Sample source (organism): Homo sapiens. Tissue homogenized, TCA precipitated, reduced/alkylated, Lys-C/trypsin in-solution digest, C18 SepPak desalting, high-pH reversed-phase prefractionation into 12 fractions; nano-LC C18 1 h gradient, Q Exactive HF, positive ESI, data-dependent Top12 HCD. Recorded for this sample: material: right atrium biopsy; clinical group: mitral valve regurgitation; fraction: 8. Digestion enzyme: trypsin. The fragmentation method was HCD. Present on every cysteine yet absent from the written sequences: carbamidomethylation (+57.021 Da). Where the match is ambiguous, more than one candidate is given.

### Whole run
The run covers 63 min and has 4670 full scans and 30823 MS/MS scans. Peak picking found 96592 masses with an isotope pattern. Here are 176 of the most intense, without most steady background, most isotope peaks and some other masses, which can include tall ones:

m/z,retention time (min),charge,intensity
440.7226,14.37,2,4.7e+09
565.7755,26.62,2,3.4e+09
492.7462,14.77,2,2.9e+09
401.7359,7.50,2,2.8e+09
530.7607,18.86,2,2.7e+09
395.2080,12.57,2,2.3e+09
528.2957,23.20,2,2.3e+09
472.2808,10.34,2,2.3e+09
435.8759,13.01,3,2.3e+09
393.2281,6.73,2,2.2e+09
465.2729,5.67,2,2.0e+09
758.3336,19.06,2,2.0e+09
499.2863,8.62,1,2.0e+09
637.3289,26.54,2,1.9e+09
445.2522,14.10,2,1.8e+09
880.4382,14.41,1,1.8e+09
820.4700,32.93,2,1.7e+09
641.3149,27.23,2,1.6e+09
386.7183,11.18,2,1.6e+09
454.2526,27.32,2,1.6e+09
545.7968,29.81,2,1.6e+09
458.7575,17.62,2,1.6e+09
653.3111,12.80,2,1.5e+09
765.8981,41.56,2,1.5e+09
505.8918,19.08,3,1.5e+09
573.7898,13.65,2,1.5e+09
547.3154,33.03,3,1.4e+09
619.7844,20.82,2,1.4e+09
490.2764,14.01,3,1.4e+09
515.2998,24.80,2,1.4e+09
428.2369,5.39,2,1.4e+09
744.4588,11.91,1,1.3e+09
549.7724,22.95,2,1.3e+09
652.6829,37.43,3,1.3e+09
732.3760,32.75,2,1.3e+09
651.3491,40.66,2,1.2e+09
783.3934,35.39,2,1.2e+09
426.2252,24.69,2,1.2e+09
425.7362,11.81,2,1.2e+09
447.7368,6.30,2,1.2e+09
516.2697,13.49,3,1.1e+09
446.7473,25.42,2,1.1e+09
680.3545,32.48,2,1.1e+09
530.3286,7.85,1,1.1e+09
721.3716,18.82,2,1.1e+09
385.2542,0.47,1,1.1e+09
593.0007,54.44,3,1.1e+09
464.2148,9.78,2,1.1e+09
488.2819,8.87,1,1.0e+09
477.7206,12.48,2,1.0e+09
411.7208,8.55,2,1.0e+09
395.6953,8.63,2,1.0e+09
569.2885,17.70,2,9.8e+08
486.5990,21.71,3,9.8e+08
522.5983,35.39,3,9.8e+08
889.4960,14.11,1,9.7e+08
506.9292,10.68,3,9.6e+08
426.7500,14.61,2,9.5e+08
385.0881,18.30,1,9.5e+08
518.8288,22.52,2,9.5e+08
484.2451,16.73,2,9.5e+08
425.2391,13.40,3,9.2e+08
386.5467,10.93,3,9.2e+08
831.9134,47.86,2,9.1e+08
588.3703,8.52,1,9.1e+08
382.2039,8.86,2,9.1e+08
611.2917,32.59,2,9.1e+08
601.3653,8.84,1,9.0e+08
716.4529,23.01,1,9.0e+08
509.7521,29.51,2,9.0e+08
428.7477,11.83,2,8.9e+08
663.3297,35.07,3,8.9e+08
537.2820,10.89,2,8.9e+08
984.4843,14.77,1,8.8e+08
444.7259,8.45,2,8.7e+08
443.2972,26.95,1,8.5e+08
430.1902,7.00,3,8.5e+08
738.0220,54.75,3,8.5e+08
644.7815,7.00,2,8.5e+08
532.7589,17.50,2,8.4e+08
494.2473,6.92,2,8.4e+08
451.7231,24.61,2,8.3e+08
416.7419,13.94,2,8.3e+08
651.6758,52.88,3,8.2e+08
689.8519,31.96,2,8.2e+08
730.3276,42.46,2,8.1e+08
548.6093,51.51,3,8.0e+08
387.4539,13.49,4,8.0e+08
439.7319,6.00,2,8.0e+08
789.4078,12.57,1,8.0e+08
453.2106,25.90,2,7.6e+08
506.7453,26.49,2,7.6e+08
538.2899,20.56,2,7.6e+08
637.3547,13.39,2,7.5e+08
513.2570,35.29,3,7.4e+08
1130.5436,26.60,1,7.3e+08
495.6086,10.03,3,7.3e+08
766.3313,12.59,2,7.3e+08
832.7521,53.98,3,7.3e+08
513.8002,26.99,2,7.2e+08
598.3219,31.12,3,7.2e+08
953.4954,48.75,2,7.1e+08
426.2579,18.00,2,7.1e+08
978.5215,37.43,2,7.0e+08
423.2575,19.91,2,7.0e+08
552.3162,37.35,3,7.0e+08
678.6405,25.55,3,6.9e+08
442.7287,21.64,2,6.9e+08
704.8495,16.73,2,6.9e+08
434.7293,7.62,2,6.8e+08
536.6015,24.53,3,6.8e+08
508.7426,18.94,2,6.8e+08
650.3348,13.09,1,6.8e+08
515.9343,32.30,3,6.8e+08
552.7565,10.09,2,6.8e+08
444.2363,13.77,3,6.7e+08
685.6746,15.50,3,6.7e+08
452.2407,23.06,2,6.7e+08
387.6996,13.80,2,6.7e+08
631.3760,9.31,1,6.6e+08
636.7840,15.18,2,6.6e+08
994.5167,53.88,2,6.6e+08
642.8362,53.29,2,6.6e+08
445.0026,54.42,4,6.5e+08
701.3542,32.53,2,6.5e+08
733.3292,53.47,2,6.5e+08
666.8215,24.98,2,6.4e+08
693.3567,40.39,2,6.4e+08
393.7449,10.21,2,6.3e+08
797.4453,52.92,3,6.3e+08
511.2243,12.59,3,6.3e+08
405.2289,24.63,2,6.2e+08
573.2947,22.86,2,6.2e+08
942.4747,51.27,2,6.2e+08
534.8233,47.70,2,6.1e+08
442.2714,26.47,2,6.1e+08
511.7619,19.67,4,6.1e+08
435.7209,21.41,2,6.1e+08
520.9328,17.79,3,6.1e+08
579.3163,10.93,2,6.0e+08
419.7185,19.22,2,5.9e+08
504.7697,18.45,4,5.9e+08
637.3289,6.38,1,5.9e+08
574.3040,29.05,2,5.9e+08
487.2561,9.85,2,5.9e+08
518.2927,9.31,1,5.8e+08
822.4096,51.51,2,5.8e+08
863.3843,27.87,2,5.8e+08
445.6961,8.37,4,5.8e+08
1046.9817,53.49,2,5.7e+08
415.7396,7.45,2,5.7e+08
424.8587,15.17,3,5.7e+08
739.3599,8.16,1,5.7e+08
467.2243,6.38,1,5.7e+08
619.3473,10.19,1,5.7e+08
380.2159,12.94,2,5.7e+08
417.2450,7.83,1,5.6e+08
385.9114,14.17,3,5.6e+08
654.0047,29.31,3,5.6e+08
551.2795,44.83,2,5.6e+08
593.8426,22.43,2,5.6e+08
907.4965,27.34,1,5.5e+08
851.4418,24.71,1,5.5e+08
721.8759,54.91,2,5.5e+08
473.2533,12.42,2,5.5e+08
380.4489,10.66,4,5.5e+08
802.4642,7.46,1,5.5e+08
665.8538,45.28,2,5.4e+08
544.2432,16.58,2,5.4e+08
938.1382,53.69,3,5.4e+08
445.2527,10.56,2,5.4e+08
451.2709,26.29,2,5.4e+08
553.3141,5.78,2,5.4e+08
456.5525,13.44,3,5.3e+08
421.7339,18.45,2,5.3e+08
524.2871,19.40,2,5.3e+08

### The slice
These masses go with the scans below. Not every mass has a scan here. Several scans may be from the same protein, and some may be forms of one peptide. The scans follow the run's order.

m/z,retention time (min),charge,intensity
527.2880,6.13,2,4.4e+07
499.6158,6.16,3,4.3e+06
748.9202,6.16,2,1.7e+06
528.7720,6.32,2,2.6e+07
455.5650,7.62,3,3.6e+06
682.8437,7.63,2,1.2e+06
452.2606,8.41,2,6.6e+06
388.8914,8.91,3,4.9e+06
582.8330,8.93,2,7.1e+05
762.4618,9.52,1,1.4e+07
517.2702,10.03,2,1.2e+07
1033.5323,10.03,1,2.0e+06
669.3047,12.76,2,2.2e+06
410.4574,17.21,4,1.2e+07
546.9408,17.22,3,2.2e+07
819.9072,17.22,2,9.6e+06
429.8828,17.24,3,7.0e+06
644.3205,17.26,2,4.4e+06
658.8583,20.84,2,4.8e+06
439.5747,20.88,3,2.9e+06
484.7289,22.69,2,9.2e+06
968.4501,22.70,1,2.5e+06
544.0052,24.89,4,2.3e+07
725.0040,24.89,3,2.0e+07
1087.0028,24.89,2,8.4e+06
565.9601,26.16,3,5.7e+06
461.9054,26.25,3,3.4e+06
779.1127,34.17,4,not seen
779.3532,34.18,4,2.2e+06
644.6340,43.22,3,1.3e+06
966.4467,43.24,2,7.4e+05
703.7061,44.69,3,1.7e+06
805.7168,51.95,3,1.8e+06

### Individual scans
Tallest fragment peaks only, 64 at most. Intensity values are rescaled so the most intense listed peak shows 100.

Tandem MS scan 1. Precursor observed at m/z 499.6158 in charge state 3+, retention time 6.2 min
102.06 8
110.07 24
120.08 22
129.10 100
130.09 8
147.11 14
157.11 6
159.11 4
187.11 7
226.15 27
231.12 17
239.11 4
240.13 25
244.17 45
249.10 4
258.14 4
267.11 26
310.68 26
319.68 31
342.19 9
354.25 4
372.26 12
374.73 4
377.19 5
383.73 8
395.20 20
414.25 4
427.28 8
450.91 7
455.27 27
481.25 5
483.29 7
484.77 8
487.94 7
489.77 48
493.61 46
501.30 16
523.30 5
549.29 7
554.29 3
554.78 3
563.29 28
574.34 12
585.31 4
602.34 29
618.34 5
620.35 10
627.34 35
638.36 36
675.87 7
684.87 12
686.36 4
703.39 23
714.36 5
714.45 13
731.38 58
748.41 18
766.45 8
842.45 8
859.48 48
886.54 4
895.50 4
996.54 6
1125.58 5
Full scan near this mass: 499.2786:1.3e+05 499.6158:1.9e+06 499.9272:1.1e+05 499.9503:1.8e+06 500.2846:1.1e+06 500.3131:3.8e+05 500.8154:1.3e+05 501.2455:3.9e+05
Matched peaks: 129.10 y1-H2O | 731.38 b6 | 489.77 b8-H2O++ | 859.48 b7 | 493.61 prec-H2O+++ | 244.17 y2 | 638.36 y5 | 627.34 b10++ | 319.68 y5++ | 602.34 b5 | 563.29 b9++ | 455.27 b4 | 226.15 y2-H2O | 310.68 y5-H2O++ | 267.11 int(HE) | 240.13 int(EK-H2O) | 110.07 H immonium | 703.39 a6 | 120.08 F immonium | 395.20 int(EKH) | 501.30 y4 | 147.11 y1 | 574.34 a5 | 372.26 y3 | 620.35 y5-H2O | 342.19 b3 | 383.73 y6++ | 842.45 b7-NH3 | 766.45 y6 | 102.06 E immonium | 130.09 y1-NH3 | 427.28 a4 | 483.29 y4-H2O | 675.87 b11++ | 996.54 b8 | 618.34 b10-H2O++ | 523.30 int(KHEK) | 714.36 b6-NH3 | 377.19 int(EKH-H2O) | 1125.58 b9 | 374.73 y6-H2O++ | 585.31 b5-NH3 | 354.25 y3-H2O | 258.14 int(EK) | 895.50 y7 | 249.10 int(HE-H2O) | 239.11 int(HE-CO) | 554.29 b9-H2O++ | 554.78 b9-NH3++
Best match: RQGLFEKHEKPK [99%]
From: Echinoderm microtubule-associated protein-like 2 (EML2, O95834)

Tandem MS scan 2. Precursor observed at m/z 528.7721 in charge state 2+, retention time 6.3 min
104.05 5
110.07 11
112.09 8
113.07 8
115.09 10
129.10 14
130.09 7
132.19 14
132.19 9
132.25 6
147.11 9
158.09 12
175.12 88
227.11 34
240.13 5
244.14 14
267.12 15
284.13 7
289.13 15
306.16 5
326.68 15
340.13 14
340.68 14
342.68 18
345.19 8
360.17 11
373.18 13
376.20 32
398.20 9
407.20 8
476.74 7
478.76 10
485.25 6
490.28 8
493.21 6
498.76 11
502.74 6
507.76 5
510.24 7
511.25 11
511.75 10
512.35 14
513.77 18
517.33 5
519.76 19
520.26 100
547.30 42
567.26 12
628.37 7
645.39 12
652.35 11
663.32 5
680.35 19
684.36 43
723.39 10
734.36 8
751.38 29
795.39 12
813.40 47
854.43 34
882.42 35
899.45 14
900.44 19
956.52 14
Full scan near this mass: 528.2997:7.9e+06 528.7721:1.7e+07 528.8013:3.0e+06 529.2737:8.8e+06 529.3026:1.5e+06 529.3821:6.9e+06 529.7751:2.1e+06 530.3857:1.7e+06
Matched peaks: 520.26 prec-NH3++ | 175.12 y1 | 813.40 y7 | 684.36 y6 | 547.30 y5 | 882.42 b8 | 227.11 b2-NH3 | 854.43 a8 | 376.20 b7++ | 751.38 b7 | 680.35 b6 | 519.76 prec-H2O++ | 342.68 y6++ | 289.13 y2-NH3 | 244.14 b2 | 340.68 b6++ | 373.18 b3 | 795.39 y7-H2O | 567.26 b5 | 158.09 y1-NH3 | 110.07 H immonium | 652.35 a6 | 360.17 y3-NH3 | 723.39 a7 | 398.20 y7-H2O++ | 112.09 R-NH3 immonium | 407.20 y7++ | 734.36 b7-NH3 | 345.19 a3 | 490.28 y4 | 284.13 b5++ | 476.74 y8-NH3++ | 510.24 b4 | 485.25 y8++ | 493.21 b4-NH3 | 663.32 b6-NH3 | 306.16 y2 | 104.05 M immonium
Best match: SREHGIAMR [99%]
From: COX assembly mitochondrial protein 2 homolog (CMC2, Q9NRP2)

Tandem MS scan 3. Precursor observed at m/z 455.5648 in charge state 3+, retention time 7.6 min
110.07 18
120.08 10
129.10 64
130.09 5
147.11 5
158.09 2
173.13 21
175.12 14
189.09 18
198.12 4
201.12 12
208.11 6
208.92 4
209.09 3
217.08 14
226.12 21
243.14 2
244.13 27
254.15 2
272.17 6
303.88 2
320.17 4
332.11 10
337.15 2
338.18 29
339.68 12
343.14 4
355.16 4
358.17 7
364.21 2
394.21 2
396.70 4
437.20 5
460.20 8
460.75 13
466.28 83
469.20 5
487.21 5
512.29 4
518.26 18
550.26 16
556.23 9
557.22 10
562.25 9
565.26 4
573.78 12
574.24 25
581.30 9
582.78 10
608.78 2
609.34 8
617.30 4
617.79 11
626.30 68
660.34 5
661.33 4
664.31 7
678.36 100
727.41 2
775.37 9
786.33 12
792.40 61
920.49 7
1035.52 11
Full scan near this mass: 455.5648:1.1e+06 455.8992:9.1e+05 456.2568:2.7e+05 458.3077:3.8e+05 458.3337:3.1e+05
Matched peaks: 678.36 y5 | 466.28 y3 | 626.30 y10++ | 129.10 y1-H2O | 792.40 y6 | 244.13 int(DK) | 173.13 a2 | 189.09 int(SE-CO) | 518.26 y8++ | 217.08 int(SE) | 460.75 y7++ | 573.78 y9-H2O++ | 201.12 b2 | 339.68 y5++ | 617.79 y10-NH3++ | 1035.52 y8 | 332.11 int(SED) | 582.78 y9++ | 581.30 y4 | 775.37 y6-NH3 | 460.20 int(SEDK) | 358.17 int(DKN) | 920.49 y7 | 130.09 y1-NH3 | 487.21 int(EDKN) | 660.34 y5-H2O | 147.11 y1 | 396.70 y6++ | 617.30 y10-H2O++ | 320.17 int(YR) | 661.33 y5-NH3 | 243.14 int(KN)
Best match: ISEDKNPDYRK [99%]
From: Junction plakoglobin (JUP, P14923)

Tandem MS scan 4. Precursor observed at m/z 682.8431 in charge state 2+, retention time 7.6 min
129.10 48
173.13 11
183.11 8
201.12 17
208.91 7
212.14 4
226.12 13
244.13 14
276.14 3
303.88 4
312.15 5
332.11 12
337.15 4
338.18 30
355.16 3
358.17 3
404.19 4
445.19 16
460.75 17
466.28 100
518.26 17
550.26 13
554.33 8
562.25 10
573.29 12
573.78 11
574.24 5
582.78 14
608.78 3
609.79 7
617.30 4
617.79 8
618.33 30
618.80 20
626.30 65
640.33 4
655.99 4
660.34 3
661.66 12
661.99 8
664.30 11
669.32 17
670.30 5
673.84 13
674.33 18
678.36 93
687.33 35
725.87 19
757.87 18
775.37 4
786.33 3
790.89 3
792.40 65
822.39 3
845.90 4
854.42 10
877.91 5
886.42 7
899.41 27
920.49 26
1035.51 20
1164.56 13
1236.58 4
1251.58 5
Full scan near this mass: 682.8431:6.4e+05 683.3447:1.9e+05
Same neutral mass as scan 3, in a different charge state and at about the same time. Shared peaks include scan 3's y5, y6, y7, y7++, y8, y8++, y9++ and y10++.
Matched peaks: 466.28 y3 | 678.36 y5 | 626.30 y10++ | 792.40 y6 | 129.10 y1-H2O | 687.33 b6 | 899.41 b8 | 920.49 y7 | 1035.51 y8 | 674.33 prec-NH3++ | 518.26 y8++ | 201.12 b2 | 460.75 y7++ | 669.32 b6-H2O | 445.19 b4 | 244.13 int(DK) | 582.78 y9++ | 673.84 prec-H2O++ | 1164.56 y9 | 573.29 b5 | 332.11 int(SED) | 173.13 a2 | 573.78 y9-H2O++ | 617.79 y10-NH3++ | 183.11 b2-H2O | 609.79 b10++ | 1251.58 y10 | 312.15 b3-H2O | 670.30 b6-NH3 | 617.30 y10-H2O++ | 775.37 y6-NH3 | 660.34 y5-H2O | 358.17 int(DKN)
Best match: ISEDKNPDYRK [99%]
From: Junction plakoglobin (JUP, P14923)

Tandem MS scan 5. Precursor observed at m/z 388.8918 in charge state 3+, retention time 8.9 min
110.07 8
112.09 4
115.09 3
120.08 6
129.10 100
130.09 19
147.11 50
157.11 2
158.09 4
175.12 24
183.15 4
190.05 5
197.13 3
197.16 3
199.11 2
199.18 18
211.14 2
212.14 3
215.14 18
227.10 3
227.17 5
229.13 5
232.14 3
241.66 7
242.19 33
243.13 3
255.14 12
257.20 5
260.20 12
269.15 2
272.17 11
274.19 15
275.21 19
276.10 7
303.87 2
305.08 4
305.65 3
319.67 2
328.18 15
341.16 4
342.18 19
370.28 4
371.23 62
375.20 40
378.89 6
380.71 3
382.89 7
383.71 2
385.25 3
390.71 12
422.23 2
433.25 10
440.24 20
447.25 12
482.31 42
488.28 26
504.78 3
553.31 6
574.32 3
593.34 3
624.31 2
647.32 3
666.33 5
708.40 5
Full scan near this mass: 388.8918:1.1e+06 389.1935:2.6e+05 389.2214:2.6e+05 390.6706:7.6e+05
Matched peaks: 482.31 y4 | 175.12 y1 | 440.24 b4-NH3 | 342.18 b6++ | 255.14 y2-NH3 | 447.25 b8++ | 390.71 b7++ | 272.17 y2 | 382.89 prec-H2O+++ | 241.66 y4++ | 666.33 b6-NH3 | 708.40 y6 | 229.13 b4++ | 112.09 R-NH3 immonium | 158.09 y1-NH3 | 593.34 y5-H2O | 385.25 y3 | 504.78 y9++ | 157.11 b2++ | 269.15 b5-NH3++
Best match: RRGSPEPLPR [99%]
From: PGC-1 and ERR-induced regulator in muscle protein 1 (PERM1, Q5SV97)

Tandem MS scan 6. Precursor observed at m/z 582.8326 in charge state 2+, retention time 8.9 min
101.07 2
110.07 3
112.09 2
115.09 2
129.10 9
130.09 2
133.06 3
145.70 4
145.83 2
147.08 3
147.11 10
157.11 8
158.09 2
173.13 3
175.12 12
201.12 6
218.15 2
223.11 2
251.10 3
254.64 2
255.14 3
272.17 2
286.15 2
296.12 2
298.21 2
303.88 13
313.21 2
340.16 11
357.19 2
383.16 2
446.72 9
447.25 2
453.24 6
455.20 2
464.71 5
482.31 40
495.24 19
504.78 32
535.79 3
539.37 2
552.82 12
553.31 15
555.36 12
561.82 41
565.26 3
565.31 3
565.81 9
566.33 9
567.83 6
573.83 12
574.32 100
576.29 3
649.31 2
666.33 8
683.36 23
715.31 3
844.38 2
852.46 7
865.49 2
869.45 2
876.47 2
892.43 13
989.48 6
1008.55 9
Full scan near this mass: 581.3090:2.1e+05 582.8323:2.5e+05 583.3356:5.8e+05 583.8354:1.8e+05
Same neutral mass as scan 5, in a different charge state and at about the same time. Recurring here: scan 5's b8++, y1, y2, y4 and y9++.
Matched peaks: 574.32 prec-NH3++ | 482.31 y4 | 504.78 y9++ | 683.36 b6 | 175.12 y1 | 573.83 prec-H2O++ | 1008.55 y9 | 666.33 b6-NH3 | 157.11 y1-H2O | 852.46 y8 | 255.14 y2-NH3 | 112.09 R-NH3 immonium | 272.17 y2 | 158.09 y1-NH3 | 876.47 b8-NH3 | 313.21 b2 | 447.25 b8++
Best match: RRGSPEPLPR [95%]
From: PGC-1 and ERR-induced regulator in muscle protein 1 (PERM1, Q5SV97)

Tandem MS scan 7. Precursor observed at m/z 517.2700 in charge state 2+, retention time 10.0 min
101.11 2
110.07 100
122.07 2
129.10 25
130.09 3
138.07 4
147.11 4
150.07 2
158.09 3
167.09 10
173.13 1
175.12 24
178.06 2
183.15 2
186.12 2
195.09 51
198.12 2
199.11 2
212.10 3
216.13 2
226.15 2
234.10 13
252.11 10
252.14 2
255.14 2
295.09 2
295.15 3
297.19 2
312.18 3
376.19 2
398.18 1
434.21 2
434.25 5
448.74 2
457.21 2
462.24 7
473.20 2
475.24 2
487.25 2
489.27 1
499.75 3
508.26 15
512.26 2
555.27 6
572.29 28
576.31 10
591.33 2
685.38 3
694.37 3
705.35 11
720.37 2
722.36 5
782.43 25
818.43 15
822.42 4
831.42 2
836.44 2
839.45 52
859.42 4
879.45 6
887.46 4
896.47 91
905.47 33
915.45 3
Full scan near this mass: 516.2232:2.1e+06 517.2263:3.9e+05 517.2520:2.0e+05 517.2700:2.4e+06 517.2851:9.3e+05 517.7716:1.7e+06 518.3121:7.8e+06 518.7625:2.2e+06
Matched peaks: 110.07 H immonium | 896.47 y8 | 839.45 y7 | 195.09 b2 | 572.29 y4 | 782.43 y6 | 175.12 y1 | 508.26 prec-H2O++ | 234.10 b3-H2O | 167.09 a2 | 252.11 b3 | 462.24 b5 | 555.27 y4-NH3 | 879.45 y8-NH3 | 434.25 a5 | 722.36 b7 | 859.42 b8 | 822.42 y7-NH3 | 312.18 y2 | 694.37 a7 | 295.15 y2-NH3 | 212.10 int(GGP) | 685.38 y5 | 158.09 y1-NH3 | 475.24 y3 | 448.74 y8++ | 831.42 a8 | 398.18 int(PYH)
Best match: HGGPLPYHR [99%]
From: Amine oxidase [copper-containing] 3 (AOC3, Q16853) (or a close relative)

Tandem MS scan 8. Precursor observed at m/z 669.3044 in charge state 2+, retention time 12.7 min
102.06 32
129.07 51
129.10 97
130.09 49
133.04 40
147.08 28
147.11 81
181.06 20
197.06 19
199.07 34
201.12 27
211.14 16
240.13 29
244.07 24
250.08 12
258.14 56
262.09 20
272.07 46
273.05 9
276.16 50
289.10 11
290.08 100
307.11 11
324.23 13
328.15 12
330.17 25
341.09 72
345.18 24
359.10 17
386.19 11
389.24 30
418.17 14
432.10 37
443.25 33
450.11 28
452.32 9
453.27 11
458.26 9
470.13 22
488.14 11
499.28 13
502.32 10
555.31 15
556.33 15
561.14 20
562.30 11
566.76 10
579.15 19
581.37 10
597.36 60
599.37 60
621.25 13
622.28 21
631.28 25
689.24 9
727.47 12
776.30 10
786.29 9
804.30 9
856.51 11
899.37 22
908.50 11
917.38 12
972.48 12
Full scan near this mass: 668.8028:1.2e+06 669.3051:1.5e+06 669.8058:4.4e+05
Matched peaks: none
Best match: unidentified

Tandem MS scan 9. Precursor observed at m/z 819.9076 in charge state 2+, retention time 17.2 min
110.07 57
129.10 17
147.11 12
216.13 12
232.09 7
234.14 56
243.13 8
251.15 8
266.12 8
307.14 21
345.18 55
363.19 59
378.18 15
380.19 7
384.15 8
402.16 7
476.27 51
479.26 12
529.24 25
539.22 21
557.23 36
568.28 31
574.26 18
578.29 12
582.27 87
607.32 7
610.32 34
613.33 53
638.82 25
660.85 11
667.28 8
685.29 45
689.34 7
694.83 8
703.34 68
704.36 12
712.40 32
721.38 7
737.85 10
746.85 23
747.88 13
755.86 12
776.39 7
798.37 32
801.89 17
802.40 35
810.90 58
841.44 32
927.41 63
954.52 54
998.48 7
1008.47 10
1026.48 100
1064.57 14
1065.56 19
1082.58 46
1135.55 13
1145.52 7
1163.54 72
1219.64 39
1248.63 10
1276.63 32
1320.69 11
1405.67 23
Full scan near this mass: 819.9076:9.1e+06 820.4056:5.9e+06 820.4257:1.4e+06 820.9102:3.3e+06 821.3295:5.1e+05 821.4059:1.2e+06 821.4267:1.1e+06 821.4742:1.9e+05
Matched peaks: 1026.48 b10 | 582.27 b11++ | 1163.54 b11 | 703.34 b13++ | 927.41 b9 | 363.19 y3 | 810.90 prec-H2O++ | 110.07 H immonium | 234.14 y2 | 345.18 y3-H2O | 954.52 y8 | 613.33 y5 | 476.27 y4 | 1082.58 y9 | 685.29 b7 | 1219.64 y10 | 557.23 b6 | 610.32 y10++ | 1276.63 b12 | 841.44 y7 | 798.37 b8 | 712.40 y6 | 529.24 a6 | 638.82 b12++ | 746.85 b14++ | 1405.67 b13 | 539.22 b6-H2O | 1065.56 y9-NH3 | 129.10 y1-H2O | 1064.57 y9-H2O | 747.88 y13++ | 1135.55 a11 | 216.13 y2-H2O | 704.36 y12++ | 479.26 int(LEVH) | 147.11 y1 | 1320.69 y11 | 660.85 y11++ | 737.85 b14-H2O++ | 1008.47 b10-H2O | 1248.63 a12 | 694.83 b13-NH3++ | 667.28 b7-H2O | 266.12 int(HQ) | 251.15 int(HI) | 243.13 int(LE) | 998.48 a10 | 232.09 b3 | 776.39 y14++ | 402.16 b5-H2O | 1145.52 b11-H2O | 380.19 int(HIE)
Best match: SGSSTHQLEVHIESK [99%]
From: Bone morphogenetic protein 10 (BMP10, O95393)

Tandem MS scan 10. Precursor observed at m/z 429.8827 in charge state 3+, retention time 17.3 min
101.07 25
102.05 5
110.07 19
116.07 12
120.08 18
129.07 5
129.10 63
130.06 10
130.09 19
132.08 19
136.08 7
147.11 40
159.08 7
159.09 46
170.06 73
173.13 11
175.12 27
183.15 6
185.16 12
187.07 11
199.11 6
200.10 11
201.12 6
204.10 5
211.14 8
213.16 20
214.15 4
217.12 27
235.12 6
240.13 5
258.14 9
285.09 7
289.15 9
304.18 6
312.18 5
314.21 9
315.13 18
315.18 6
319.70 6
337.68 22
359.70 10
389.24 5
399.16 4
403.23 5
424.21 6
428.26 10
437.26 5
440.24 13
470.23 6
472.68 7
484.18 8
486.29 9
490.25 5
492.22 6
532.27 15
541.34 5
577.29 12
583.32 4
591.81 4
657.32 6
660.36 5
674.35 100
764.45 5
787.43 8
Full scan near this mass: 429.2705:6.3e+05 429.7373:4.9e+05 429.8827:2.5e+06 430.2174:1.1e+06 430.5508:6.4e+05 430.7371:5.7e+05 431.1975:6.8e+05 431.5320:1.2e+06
Matched peaks: 674.35 y5 | 159.09 W immonium | 175.12 y1 | 101.07 Q immonium | 337.68 y5++ | 110.07 H immonium | 315.13 int(DAQ) | 440.24 y3 | 577.29 y4 | 289.15 y4++ | 787.43 y6 | 484.18 b4-NH3 | 657.32 y5-NH3 | 424.21 prec-NH3+++ | 312.18 y2
Best match: WDAQIPHQHR [99%]
From: Hepatocyte growth factor-like protein (MST1, P26927)

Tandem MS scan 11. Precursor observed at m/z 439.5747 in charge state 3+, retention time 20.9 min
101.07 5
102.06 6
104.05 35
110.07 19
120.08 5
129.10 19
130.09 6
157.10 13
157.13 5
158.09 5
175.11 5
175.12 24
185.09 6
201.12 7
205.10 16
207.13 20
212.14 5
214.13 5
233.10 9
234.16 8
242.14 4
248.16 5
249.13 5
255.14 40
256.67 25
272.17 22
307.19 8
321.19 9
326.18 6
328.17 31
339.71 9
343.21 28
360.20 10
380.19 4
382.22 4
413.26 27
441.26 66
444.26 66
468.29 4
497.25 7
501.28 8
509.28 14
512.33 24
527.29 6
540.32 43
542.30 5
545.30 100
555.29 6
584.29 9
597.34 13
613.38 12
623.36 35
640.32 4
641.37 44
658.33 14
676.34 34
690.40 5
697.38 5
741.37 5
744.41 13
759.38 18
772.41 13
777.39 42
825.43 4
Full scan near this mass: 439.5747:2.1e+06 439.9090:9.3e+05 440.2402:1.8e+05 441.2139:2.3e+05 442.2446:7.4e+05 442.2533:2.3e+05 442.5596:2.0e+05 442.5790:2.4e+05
Matched peaks: 545.30 y5 | 444.26 y4 | 441.26 b4 | 641.37 b6 | 540.32 b5 | 777.39 y7 | 255.14 y2-NH3 | 623.36 b6-H2O | 104.05 M immonium | 676.34 y6 | 328.17 b3 | 343.21 y3 | 413.26 a4 | 512.33 a5 | 175.12 y1 | 272.17 y2 | 759.38 y7-H2O | 205.10 int(TM-CO) | 658.33 y6-H2O | 744.41 a7 | 772.41 b7 | 613.38 a6 | 321.19 b6++ | 233.10 int(TM) | 201.12 int(VT) | 326.18 y3-NH3 | 527.29 y5-H2O | 214.13 b2 | 158.09 y1-NH3 | 380.19 y7-H2O++
Best match: GRNLVTMTTAPR [99%]
From: Amine oxidase [copper-containing] 3 (AOC3, Q16853)

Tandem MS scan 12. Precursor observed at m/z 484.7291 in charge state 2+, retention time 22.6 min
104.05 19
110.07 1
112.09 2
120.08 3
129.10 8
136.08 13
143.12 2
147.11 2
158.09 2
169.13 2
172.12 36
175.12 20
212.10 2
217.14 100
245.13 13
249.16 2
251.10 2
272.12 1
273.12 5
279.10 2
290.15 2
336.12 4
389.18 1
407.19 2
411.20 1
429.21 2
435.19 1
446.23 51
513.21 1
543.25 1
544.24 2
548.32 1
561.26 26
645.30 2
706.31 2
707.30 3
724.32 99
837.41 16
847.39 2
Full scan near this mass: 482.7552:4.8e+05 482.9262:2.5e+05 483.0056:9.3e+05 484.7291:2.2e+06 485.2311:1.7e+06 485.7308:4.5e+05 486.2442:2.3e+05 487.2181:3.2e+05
Matched peaks: 217.14 a2 | 724.32 y6 | 446.23 y4 | 561.26 y5 | 175.12 y1 | 104.05 M immonium | 837.41 y7 | 136.08 Y immonium | 245.13 b2 | 273.12 y2-NH3 | 336.12 int(YDG) | 707.30 y6-NH3 | 279.10 int(YD) | 544.24 y5-NH3 | 429.21 y4-NH3 | 290.15 y2 | 158.09 y1-NH3 | 706.31 y6-H2O | 112.09 R-NH3 immonium | 251.10 int(YD-CO) | 435.19 int(YDGV) | 272.12 int(DGV) | 543.25 y5-H2O
Best match: MIYDGVDR [99%]
From: Bone morphogenetic protein 10 (BMP10, O95393)

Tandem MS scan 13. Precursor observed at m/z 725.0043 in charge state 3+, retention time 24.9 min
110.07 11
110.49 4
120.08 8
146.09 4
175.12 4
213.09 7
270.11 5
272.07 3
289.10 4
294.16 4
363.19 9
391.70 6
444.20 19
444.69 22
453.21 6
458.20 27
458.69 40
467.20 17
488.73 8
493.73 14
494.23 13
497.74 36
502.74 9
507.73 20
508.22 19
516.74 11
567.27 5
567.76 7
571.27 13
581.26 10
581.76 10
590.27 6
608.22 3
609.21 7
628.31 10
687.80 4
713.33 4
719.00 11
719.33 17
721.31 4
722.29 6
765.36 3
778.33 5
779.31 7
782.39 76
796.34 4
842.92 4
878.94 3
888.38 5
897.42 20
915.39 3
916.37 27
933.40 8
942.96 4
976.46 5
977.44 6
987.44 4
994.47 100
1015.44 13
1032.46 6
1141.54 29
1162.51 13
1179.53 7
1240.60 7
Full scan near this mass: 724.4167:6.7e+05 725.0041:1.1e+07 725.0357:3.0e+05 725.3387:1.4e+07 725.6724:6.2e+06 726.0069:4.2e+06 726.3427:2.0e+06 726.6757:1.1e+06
Matched peaks: 994.47 y10 | 782.39 y8 | 458.69 b8-NH3++ | 497.74 y10++ | 1141.54 y11 | 916.37 b8-NH3 | 458.20 b8-H2O++ | 897.42 y9 | 507.73 b9-H2O++ | 508.22 b9-NH3++ | 467.20 b8++ | 719.33 prec-NH3+++ | 1162.51 b10-NH3 | 1015.44 b9-NH3 | 571.27 y11++ | 110.07 H immonium | 719.00 prec-H2O+++ | 516.74 b9++ | 581.76 b10-NH3++ | 581.26 b10-H2O++ | 628.31 y6 | 363.19 y7++ | 120.08 F immonium | 488.73 y10-H2O++ | 933.40 b8 | 609.21 b5-NH3 | 779.31 b7-NH3 | 1179.53 b10 | 1240.60 y12 | 213.09 int(PD) | 391.70 y8++ | 1032.46 b9 | 590.27 b10++ | 722.29 b6-NH3 | 977.44 y10-NH3 | 270.11 int(PDG) | 976.46 y10-H2O | 778.33 b7-H2O | 842.92 y16++ | 942.96 y18++ | 687.80 b12-NH3++ | 289.10 b2 | 721.31 b6-H2O | 175.12 y1 | 796.34 b7 | 294.16 int(GHV) | 272.07 b2-NH3 | 915.39 b8-H2O | 765.36 y8-NH3 | 608.22 b5-H2O
Best match: QCEAHLGHVFPDGPGPNGQR [99%]
From: Methionine-R-sulfoxide reductase B2, mitochondrial (MSRB2, Q9Y3D2)

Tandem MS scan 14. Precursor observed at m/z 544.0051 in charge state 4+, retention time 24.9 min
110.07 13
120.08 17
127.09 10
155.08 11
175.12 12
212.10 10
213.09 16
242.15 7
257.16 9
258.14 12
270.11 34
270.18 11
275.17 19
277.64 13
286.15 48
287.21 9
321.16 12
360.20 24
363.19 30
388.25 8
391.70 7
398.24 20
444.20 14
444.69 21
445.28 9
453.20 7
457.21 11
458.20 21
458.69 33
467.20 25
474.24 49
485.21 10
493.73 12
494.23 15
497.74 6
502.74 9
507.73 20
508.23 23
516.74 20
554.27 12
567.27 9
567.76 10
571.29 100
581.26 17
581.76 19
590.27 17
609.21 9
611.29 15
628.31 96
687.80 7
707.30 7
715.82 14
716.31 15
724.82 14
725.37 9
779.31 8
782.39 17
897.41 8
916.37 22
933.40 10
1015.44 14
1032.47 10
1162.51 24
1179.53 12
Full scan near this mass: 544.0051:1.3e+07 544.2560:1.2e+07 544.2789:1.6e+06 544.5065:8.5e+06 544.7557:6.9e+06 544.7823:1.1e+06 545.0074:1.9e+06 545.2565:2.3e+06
The same neutral mass as scan 13, at another charge and at about the same time. Recurring here: scan 13's b10++, y1, y6, y7++, y8, y8++, y9 and y10++.
Matched peaks: 571.29 y5 | 628.31 y6 | 474.24 y4 | 286.15 y5++ | 270.11 int(PDG) | 458.69 b8-NH3++ | 363.19 y7++ | 467.20 b8++ | 1162.51 b10-NH3 | 360.20 y3 | 508.23 b9-NH3++ | 916.37 b8-NH3 | 458.20 b8-H2O++ | 507.73 b9-H2O++ | 516.74 b9++ | 581.76 b10-NH3++ | 590.27 b10++ | 782.39 y8 | 581.26 b10-H2O++ | 120.08 F immonium | 213.09 int(PD) | 716.31 b13-NH3++ | 611.29 y6-NH3 | 715.82 b13-H2O++ | 1015.44 b9-NH3 | 724.82 b13++ | 110.07 H immonium | 277.64 y5-NH3++ | 175.12 y1 | 1179.53 b10 | 554.27 y5-NH3 | 457.21 y4-NH3 | 155.08 int(GP) | 1032.47 b9 | 212.10 int(PN) | 127.09 int(GP-CO) | 933.40 b8 | 609.21 b5-NH3 | 725.37 y7 | 779.31 b7-NH3 | 897.41 y9 | 687.80 b12-NH3++ | 391.70 y8++ | 497.74 y10++
Best match: QCEAHLGHVFPDGPGPNGQR [99%]
From: Methionine-R-sulfoxide reductase B2, mitochondrial (MSRB2, Q9Y3D2)

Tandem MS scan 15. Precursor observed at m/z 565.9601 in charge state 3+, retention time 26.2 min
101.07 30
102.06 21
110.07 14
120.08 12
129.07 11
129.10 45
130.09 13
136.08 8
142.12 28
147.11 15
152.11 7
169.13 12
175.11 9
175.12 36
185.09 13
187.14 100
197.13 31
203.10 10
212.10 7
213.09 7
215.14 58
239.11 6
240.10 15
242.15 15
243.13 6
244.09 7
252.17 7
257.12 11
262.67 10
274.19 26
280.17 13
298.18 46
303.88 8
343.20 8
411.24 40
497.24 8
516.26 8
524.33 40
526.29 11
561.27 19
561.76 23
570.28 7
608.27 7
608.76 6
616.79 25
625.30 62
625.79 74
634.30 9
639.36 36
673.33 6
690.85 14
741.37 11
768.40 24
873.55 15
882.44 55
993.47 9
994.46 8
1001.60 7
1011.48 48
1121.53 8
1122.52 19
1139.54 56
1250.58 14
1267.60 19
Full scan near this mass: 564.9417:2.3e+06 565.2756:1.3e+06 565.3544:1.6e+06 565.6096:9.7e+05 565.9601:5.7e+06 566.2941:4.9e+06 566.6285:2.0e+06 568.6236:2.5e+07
Matched peaks: 187.14 a2 | 625.79 y10-NH3++ | 625.30 y10-H2O++ | 215.14 b2 | 1139.54 y9 | 882.44 y7 | 1011.48 y8 | 298.18 b3-H2O | 524.33 y4 | 411.24 y3 | 175.12 y1 | 639.36 y5 | 197.13 b2-H2O | 101.07 Q immonium | 274.19 y2 | 768.40 y6 | 561.76 y9-NH3++ | 102.06 E immonium | 1122.52 y9-NH3 | 561.27 y9-H2O++ | 1267.60 y10 | 242.15 int(LQ) | 690.85 y11++ | 110.07 H immonium | 1250.58 y10-NH3 | 185.09 int(TT-H2O) | 257.12 int(QQ) | 741.37 y12++ | 262.67 y4++ | 203.10 int(TT) | 634.30 y10++ | 175.11 int(TT-CO) | 993.47 y8-H2O | 994.46 y8-NH3 | 497.24 y8-H2O++ | 343.20 int(TLQ) | 1121.53 y9-H2O | 244.09 int(EN) | 570.28 y9++
Best match: ITTLQQENEDLHVR [99%]
From: Coiled-coil domain-containing protein 69 (CCDC69, A6NI79)

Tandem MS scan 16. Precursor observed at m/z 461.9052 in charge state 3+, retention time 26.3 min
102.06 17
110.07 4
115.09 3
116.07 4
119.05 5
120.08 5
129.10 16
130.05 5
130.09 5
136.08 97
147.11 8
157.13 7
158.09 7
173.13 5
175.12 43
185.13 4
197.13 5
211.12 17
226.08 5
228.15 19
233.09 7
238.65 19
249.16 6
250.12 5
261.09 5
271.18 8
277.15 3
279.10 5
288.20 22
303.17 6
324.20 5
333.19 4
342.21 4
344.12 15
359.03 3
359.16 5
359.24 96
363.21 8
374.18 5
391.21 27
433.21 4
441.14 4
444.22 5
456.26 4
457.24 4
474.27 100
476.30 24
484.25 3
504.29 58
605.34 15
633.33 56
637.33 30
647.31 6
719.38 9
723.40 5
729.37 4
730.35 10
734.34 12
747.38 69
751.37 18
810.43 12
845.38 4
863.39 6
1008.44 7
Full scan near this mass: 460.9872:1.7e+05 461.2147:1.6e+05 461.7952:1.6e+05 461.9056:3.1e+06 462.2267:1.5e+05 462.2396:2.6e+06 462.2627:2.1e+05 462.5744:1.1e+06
Matched peaks: 474.27 y4 | 136.08 Y immonium | 359.24 y3 | 747.38 b6 | 504.29 b4 | 633.33 b5 | 175.12 y1 | 637.33 y5 | 391.21 b3 | 476.30 a4 | 288.20 y2 | 228.15 b2 | 751.37 y6 | 102.06 E immonium | 211.12 b2-NH3 | 605.34 a5 | 734.34 y6-NH3 | 730.35 b6-NH3 | 719.38 a6 | 271.18 y2-NH3 | 363.21 a3 | 1008.44 b8-NH3 | 157.13 int(AI-CO) | 158.09 y1-NH3 | 863.39 y7-NH3 | 249.16 int(YL-CO) | 279.10 int(YD) | 374.18 b3-NH3 | 457.24 y4-NH3 | 456.26 y4-H2O | 342.21 y3-NH3 | 185.13 int(AI) | 729.37 b6-H2O | 277.15 int(YL)
Best match: ARYLENYDAIR [99%]
From: Ubiquitin carboxyl-terminal hydrolase isozyme L3 (UCHL3, P15374)

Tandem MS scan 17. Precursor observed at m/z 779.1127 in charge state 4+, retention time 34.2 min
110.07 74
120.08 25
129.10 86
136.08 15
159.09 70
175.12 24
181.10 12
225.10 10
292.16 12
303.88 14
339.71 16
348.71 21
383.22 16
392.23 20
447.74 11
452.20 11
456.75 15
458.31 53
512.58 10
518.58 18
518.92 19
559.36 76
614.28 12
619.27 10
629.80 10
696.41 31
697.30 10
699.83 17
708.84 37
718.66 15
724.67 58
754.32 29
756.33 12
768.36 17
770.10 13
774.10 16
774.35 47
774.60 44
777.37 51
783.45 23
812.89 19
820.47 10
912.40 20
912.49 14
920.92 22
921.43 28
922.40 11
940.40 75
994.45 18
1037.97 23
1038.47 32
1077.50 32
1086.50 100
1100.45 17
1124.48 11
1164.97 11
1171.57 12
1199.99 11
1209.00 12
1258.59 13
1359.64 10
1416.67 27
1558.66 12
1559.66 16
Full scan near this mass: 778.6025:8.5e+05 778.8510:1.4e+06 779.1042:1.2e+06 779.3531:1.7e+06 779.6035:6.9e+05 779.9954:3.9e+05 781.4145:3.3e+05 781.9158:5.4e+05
Matched peaks: 1086.50 y21++ | 559.36 y5 | 940.40 b8 | 110.07 H immonium | 159.09 W immonium | 724.67 y21+++ | 458.31 y4 | 777.37 y15++ | 774.35 prec-NH3++++ | 774.60 prec-NH3++++ isotope | 708.84 y14++ | 1038.47 y20++ isotope | 1077.50 y21-H2O++ | 696.41 y6 | 754.32 b7 | 921.43 y18++ isotope | 1416.67 y14 | 120.08 F immonium | 175.12 y1 | 1037.97 y20++ | 783.45 y7 | 920.92 y18++ | 348.71 y6++ | 912.40 y18-NH3++ | 392.23 y7++ | 518.92 y15+++ isotope | 812.89 y16++ | 994.45 y19++ | 518.58 y15+++ | 768.36 y15-H2O++ | 699.83 y14-H2O++ | 1100.45 b21++ | 339.71 y6-H2O++ | 1559.66 b14 isotope | 774.10 prec-H2O++++ | 383.22 y7-H2O++ | 136.08 Y immonium | 456.75 y8++ | 912.49 y8 | 1258.59 y12 | 1558.66 b14 | 292.16 b2 | 614.28 y18+++ | 1171.57 y11 | 1124.48 b10 | 447.74 y8-H2O++ | 452.20 b3 | 1199.99 b23-NH3++ | 1164.97 b22++ | 629.80 y12++ | 697.30 b6 | 1359.64 y13 | 225.10 int(SH) | 619.27 int(PSFSEA)
Best match: KYCSGTGWPSFSEAHGTSGSDESHTGILR as its M+2 isotope [90%]
From: Methionine-R-sulfoxide reductase B2, mitochondrial (MSRB2, Q9Y3D2)

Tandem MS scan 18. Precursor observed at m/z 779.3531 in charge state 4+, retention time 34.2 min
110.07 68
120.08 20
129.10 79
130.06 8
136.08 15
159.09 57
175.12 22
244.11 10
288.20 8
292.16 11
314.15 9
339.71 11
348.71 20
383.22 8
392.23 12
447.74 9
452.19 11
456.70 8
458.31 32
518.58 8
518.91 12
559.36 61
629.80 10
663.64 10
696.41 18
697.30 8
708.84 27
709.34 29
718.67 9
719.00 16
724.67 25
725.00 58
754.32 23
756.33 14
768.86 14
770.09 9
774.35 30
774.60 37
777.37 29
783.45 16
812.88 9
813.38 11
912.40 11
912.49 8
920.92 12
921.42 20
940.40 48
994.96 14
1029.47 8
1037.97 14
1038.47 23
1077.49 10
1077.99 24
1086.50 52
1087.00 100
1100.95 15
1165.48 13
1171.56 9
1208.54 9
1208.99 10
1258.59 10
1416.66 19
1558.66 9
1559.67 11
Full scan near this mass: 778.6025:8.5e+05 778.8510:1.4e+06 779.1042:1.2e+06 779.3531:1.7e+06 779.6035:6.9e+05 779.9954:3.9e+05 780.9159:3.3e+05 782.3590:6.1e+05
Matched peaks: 1087.00 y21++ isotope | 110.07 H immonium | 559.36 y5 | 725.00 y21+++ isotope | 159.09 W immonium | 1086.50 y21++ | 940.40 b8 | 774.60 prec-NH3++++ isotope | 458.31 y4 | 774.35 prec-NH3++++ | 777.37 y15++ | 709.34 y14++ isotope | 708.84 y14++ | 724.67 y21+++ | 1077.99 y21-NH3++ | 1038.47 y20++ isotope | 754.32 b7 | 175.12 y1 | 921.42 y18++ isotope | 120.08 F immonium | 348.71 y6++ | 1416.66 y14 | 696.41 y6 | 783.45 y7 | 136.08 Y immonium | 1037.97 y20++ | 920.92 y18++ | 392.23 y7++ | 518.91 y15+++ isotope | 912.40 a8 | 1559.67 b14 isotope | 339.71 y6-H2O++ | 452.19 b3 | 292.16 b2 | 813.38 y16++ isotope | 244.11 int(GW) | 1077.49 y21-H2O++ | 629.80 y12++ | 1258.59 y12 | 1171.56 y11 | 447.74 y8-H2O++ | 812.88 y16++ | 1558.66 b14 | 518.58 y15+++ | 1029.47 y20-NH3++ | 383.22 y7-H2O++ | 912.49 y8 | 288.20 y2 | 697.30 b6
Best match: KYCSGTGWPSFSEAHGTSGSDESHTGILR as its M+3 isotope [99%]
From: Methionine-R-sulfoxide reductase B2, mitochondrial (MSRB2, Q9Y3D2)

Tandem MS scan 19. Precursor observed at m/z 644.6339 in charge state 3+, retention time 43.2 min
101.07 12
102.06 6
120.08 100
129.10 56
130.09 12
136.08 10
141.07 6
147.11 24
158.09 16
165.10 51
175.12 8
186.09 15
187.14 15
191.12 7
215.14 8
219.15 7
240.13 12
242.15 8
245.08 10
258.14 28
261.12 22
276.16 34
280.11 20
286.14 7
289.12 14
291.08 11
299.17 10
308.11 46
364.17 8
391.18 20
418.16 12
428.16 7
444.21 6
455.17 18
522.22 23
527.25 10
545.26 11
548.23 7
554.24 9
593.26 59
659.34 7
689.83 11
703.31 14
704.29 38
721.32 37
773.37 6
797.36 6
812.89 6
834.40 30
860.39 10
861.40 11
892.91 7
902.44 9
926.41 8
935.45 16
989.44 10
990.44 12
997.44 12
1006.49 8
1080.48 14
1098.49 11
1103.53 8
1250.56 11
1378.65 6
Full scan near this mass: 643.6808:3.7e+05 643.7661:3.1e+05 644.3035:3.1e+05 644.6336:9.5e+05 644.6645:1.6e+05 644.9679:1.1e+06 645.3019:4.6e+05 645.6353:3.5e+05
Matched peaks: 120.08 F immonium | 593.26 y5 | 129.10 y1-H2O | 308.11 b2 | 704.29 y6-NH3 | 721.32 y6 | 276.16 y2 | 834.40 y7 | 258.14 y2-H2O | 147.11 y1 | 522.22 y4 | 280.11 a2 | 391.18 y3 | 455.17 b3 | 935.45 y8 | 187.14 int(TL-CO) | 1080.48 b9-H2O | 703.31 y6-H2O | 101.07 Q immonium | 997.44 b8 | 130.09 y1-NH3 | 1098.49 b9 | 689.83 y12++ | 1250.56 y11 | 245.08 int(DE) | 554.24 b4 | 215.14 int(TL) | 926.41 b7 | 242.15 int(LQ) | 1006.49 y9 | 892.91 y15++ | 102.06 E immonium | 1378.65 y12 | 444.21 int(KDEA) | 812.89 y14++ | 797.36 b6
Best match: FCFVKDEATLQAMDEK [99%]
From: Kynurenine--oxoglutarate transaminase 1 (KYAT1, Q16773)

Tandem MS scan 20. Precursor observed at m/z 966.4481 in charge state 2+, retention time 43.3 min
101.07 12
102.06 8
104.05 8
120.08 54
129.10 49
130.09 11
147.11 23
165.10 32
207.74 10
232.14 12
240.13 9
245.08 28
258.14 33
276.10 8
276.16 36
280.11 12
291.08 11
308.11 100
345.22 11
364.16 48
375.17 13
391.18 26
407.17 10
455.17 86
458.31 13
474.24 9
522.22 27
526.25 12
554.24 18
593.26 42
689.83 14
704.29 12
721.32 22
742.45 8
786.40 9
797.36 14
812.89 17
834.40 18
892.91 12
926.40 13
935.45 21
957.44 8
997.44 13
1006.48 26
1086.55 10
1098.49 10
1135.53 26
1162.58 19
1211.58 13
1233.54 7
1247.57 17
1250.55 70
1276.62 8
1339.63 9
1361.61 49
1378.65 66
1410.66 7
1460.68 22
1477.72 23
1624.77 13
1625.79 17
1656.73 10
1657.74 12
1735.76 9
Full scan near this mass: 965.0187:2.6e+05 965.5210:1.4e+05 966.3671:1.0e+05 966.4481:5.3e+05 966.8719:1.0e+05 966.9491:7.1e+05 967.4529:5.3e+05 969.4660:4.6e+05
The same neutral mass as scan 19, in a different charge state and at about the same time. Shared peaks include scan 19's y7, y8, y9, y11, y12, y12++, y14++ and y15++.
Matched peaks: 308.11 b2 | 455.17 b3 | 1250.55 y11 | 1378.65 y12 | 120.08 F immonium | 129.10 y1-H2O | 1361.61 y12-NH3 | 593.26 y5 | 276.16 y2 | 258.14 y2-H2O | 245.08 int(DE) | 522.22 y4 | 391.18 y3 | 1006.48 y9 | 1135.53 y10 | 147.11 y1 | 1477.72 y13 | 1460.68 y13-NH3 | 721.32 y6 | 935.45 y8 | 834.40 y7 | 554.24 b4 | 812.89 y14++ | 797.36 b6 | 689.83 y12++ | 1211.58 b10 | 926.40 b7 | 997.44 b8 | 1624.77 y14 | 1657.74 b14 isotope | 526.25 a4 | 704.29 y6-NH3 | 892.91 y15++ | 280.11 a2 | 101.07 Q immonium | 130.09 y1-NH3 | 407.17 int(CFV) | 1098.49 b9 | 1656.73 b14 | 1339.63 b11 | 957.44 prec-H2O++ | 102.06 E immonium | 104.05 M immonium | 1410.66 b12 | 1233.54 y11-NH3
Best match: FCFVKDEATLQAMDEK [99%]
From: Kynurenine--oxoglutarate transaminase 1 (KYAT1, Q16773)

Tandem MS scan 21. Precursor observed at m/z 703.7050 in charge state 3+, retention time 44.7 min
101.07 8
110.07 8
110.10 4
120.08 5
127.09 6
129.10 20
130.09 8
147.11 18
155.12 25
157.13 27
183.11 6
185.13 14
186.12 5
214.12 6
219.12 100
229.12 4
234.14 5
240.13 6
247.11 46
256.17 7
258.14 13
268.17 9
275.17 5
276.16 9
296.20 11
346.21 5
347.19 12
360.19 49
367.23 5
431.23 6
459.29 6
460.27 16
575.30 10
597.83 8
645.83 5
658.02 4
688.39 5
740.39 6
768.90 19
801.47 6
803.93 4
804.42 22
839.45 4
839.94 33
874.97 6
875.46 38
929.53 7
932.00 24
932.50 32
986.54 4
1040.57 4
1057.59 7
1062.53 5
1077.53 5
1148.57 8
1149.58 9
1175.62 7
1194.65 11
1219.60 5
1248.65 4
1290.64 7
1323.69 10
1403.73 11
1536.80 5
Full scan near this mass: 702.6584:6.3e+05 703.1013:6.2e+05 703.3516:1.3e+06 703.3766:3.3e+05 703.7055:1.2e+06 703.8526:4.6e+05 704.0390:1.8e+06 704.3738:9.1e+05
Matched peaks: 219.12 a2 | 360.19 b3 | 247.11 b2 | 875.46 y17++ | 839.94 y16++ | 932.50 y18++ isotope | 157.13 int(LA-CO) | 932.00 y18++ | 804.42 y15++ | 129.10 y1-H2O | 768.90 y14++ | 147.11 y1 | 460.27 y4 | 185.13 int(LA) | 258.14 y2-H2O | 347.19 y3 | 1194.65 y10 | 296.20 b3-CH4SO | 1323.69 y11 | 575.30 y5 | 276.16 y2 | 130.09 y1-NH3 | 110.07 H immonium | 597.83 y10++ | 101.07 Q immonium | 256.17 int(LAA) | 1057.59 y9 | 929.53 y8 | 740.39 y13++ | 801.47 y7 | 431.23 b4 | 214.12 int(AAA) | 183.11 b2-CH4SO | 1536.80 y14 | 688.39 y6 | 367.23 b4-CH4SO | 1040.57 y9-NH3 | 229.12 int(VE)
Best match: M[+15.9949]VLAAAGGVEHQQLLDLAQ[+0.9840]K [95%]
From: Cytochrome b-c1 complex subunit 1, mitochondrial (UQCRC1, P31930)

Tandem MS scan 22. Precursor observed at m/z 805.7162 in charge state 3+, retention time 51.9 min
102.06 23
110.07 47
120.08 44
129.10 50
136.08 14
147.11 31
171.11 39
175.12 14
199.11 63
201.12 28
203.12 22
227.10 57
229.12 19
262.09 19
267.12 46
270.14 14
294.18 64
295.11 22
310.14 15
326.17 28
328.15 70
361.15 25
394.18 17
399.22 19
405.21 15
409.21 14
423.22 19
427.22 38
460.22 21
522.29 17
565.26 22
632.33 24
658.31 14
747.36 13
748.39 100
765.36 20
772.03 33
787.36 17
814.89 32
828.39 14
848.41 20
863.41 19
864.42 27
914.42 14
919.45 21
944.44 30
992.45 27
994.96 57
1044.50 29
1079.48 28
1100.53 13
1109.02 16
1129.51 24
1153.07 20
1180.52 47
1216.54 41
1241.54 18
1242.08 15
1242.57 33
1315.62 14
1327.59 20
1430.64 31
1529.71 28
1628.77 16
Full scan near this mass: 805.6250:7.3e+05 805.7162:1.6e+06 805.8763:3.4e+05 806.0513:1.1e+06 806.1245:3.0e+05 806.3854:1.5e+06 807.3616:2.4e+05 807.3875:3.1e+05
Matched peaks: 748.39 y6 | 328.15 b3 | 294.18 y2 | 199.11 b2 | 227.10 int(PE) | 994.96 y17++ | 129.10 y1-H2O | 110.07 H immonium | 120.08 F immonium | 1216.54 y10 | 171.11 a2 | 427.22 b4 | 772.03 y20+++ | 814.89 y14++ | 1430.64 y12 | 147.11 y1 | 944.44 y16++ | 1044.50 y18++ | 1529.71 y13 | 201.12 int(VT) | 326.17 y5++ | 864.42 y15++ | 992.45 y8 | 361.15 int(VTC) | 1129.51 y9 | 102.06 E immonium | 565.26 y9++ | 460.22 int(VTCV) | 765.36 y13++ | 863.41 y7 | 399.22 a4 | 262.09 int(TC) | 229.12 int(EV) | 423.22 y3 | 787.36 b7 | 522.29 y4 | 1109.02 y19++ | 1628.77 y14 | 405.21 y3-H2O | 310.14 b3-H2O | 1315.62 y11 | 409.21 b4-H2O | 658.31 y11++ | 1100.53 b10
Best match: TPEVTCVVVDVSHEDPEVQ[+0.9840]FK [99%]
From: Immunoglobulin heavy constant gamma 3 (IGHG3, P01860)

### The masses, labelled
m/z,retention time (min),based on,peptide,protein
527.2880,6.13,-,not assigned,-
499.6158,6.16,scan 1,RQGLFEKHEKPK,EML2
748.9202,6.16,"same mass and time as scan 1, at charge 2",RQGLFEKHEKPK,EML2
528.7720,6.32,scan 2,SREHGIAMR,CMC2
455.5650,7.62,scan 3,ISEDKNPDYRK,JUP
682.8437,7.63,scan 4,ISEDKNPDYRK,JUP
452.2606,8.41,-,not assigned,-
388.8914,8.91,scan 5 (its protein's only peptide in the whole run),RRGSPEPLPR,PERM1 (rests on one peptide)
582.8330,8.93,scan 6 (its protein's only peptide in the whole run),RRGSPEPLPR,PERM1 (rests on one peptide)
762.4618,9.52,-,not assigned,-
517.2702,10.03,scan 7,HGGPLPYHR,AOC3 (or a close relative)
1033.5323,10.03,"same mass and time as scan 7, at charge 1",HGGPLPYHR,AOC3 (or a close relative)
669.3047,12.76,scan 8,not assigned,-
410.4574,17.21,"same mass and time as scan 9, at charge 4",SGSSTHQLEVHIESK,BMP10
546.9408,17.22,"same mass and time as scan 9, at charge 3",SGSSTHQLEVHIESK,BMP10
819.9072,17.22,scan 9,SGSSTHQLEVHIESK,BMP10
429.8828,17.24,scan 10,WDAQIPHQHR,MST1
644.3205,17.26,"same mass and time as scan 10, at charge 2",WDAQIPHQHR,MST1
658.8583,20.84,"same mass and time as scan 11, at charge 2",GRNLVTMTTAPR,AOC3
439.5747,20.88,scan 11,GRNLVTMTTAPR,AOC3
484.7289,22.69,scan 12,MIYDGVDR,BMP10
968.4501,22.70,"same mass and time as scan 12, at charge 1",MIYDGVDR,BMP10
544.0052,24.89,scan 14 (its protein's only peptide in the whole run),QCEAHLGHVFPDGPGPNGQR,MSRB2 (rests on one peptide)
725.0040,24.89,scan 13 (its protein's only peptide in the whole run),QCEAHLGHVFPDGPGPNGQR,MSRB2 (rests on one peptide)
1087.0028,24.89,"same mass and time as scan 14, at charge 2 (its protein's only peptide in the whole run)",QCEAHLGHVFPDGPGPNGQR,MSRB2 (rests on one peptide)
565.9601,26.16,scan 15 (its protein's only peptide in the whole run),ITTLQQENEDLHVR,CCDC69 (rests on one peptide)
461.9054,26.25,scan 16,ARYLENYDAIR,UCHL3
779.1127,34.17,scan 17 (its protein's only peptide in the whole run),KYCSGTGWPSFSEAHGTSGSDESHTGILR as its M+2 isotope,MSRB2 (rests on one peptide)
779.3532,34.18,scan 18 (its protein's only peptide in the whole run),KYCSGTGWPSFSEAHGTSGSDESHTGILR as its M+3 isotope,MSRB2 (rests on one peptide)
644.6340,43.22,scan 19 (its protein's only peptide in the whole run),FCFVKDEATLQAMDEK,KYAT1 (rests on one peptide)
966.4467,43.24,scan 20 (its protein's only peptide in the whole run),FCFVKDEATLQAMDEK,KYAT1 (rests on one peptide)
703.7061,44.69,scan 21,M[+15.9949]VLAAAGGVEHQQLLDLAQ[+0.9840]K,UQCRC1
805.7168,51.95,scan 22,TPEVTCVVVDVSHEDPEVQ[+0.9840]FK,IGHG3

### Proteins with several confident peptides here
- Scans 7 and 11: 2 peptides of Amine oxidase [copper-containing] 3 (AOC3, Q16853). These scans cover residues 160-168 and 205-216 of its 763 residues. 1 of the peptides could also come from a close relative.
- Scans 9 and 12: 2 peptides of Bone morphogenetic protein 10 (BMP10, O95393). These scans cover residues 156-163 and 213-227 of its 424 residues.
- Scans 13, 14, 17 and 18: 2 peptides of Methionine-R-sulfoxide reductase B2, mitochondrial (MSRB2, Q9Y3D2). These scans cover residues 103-131 and 148-167 of its 182 residues.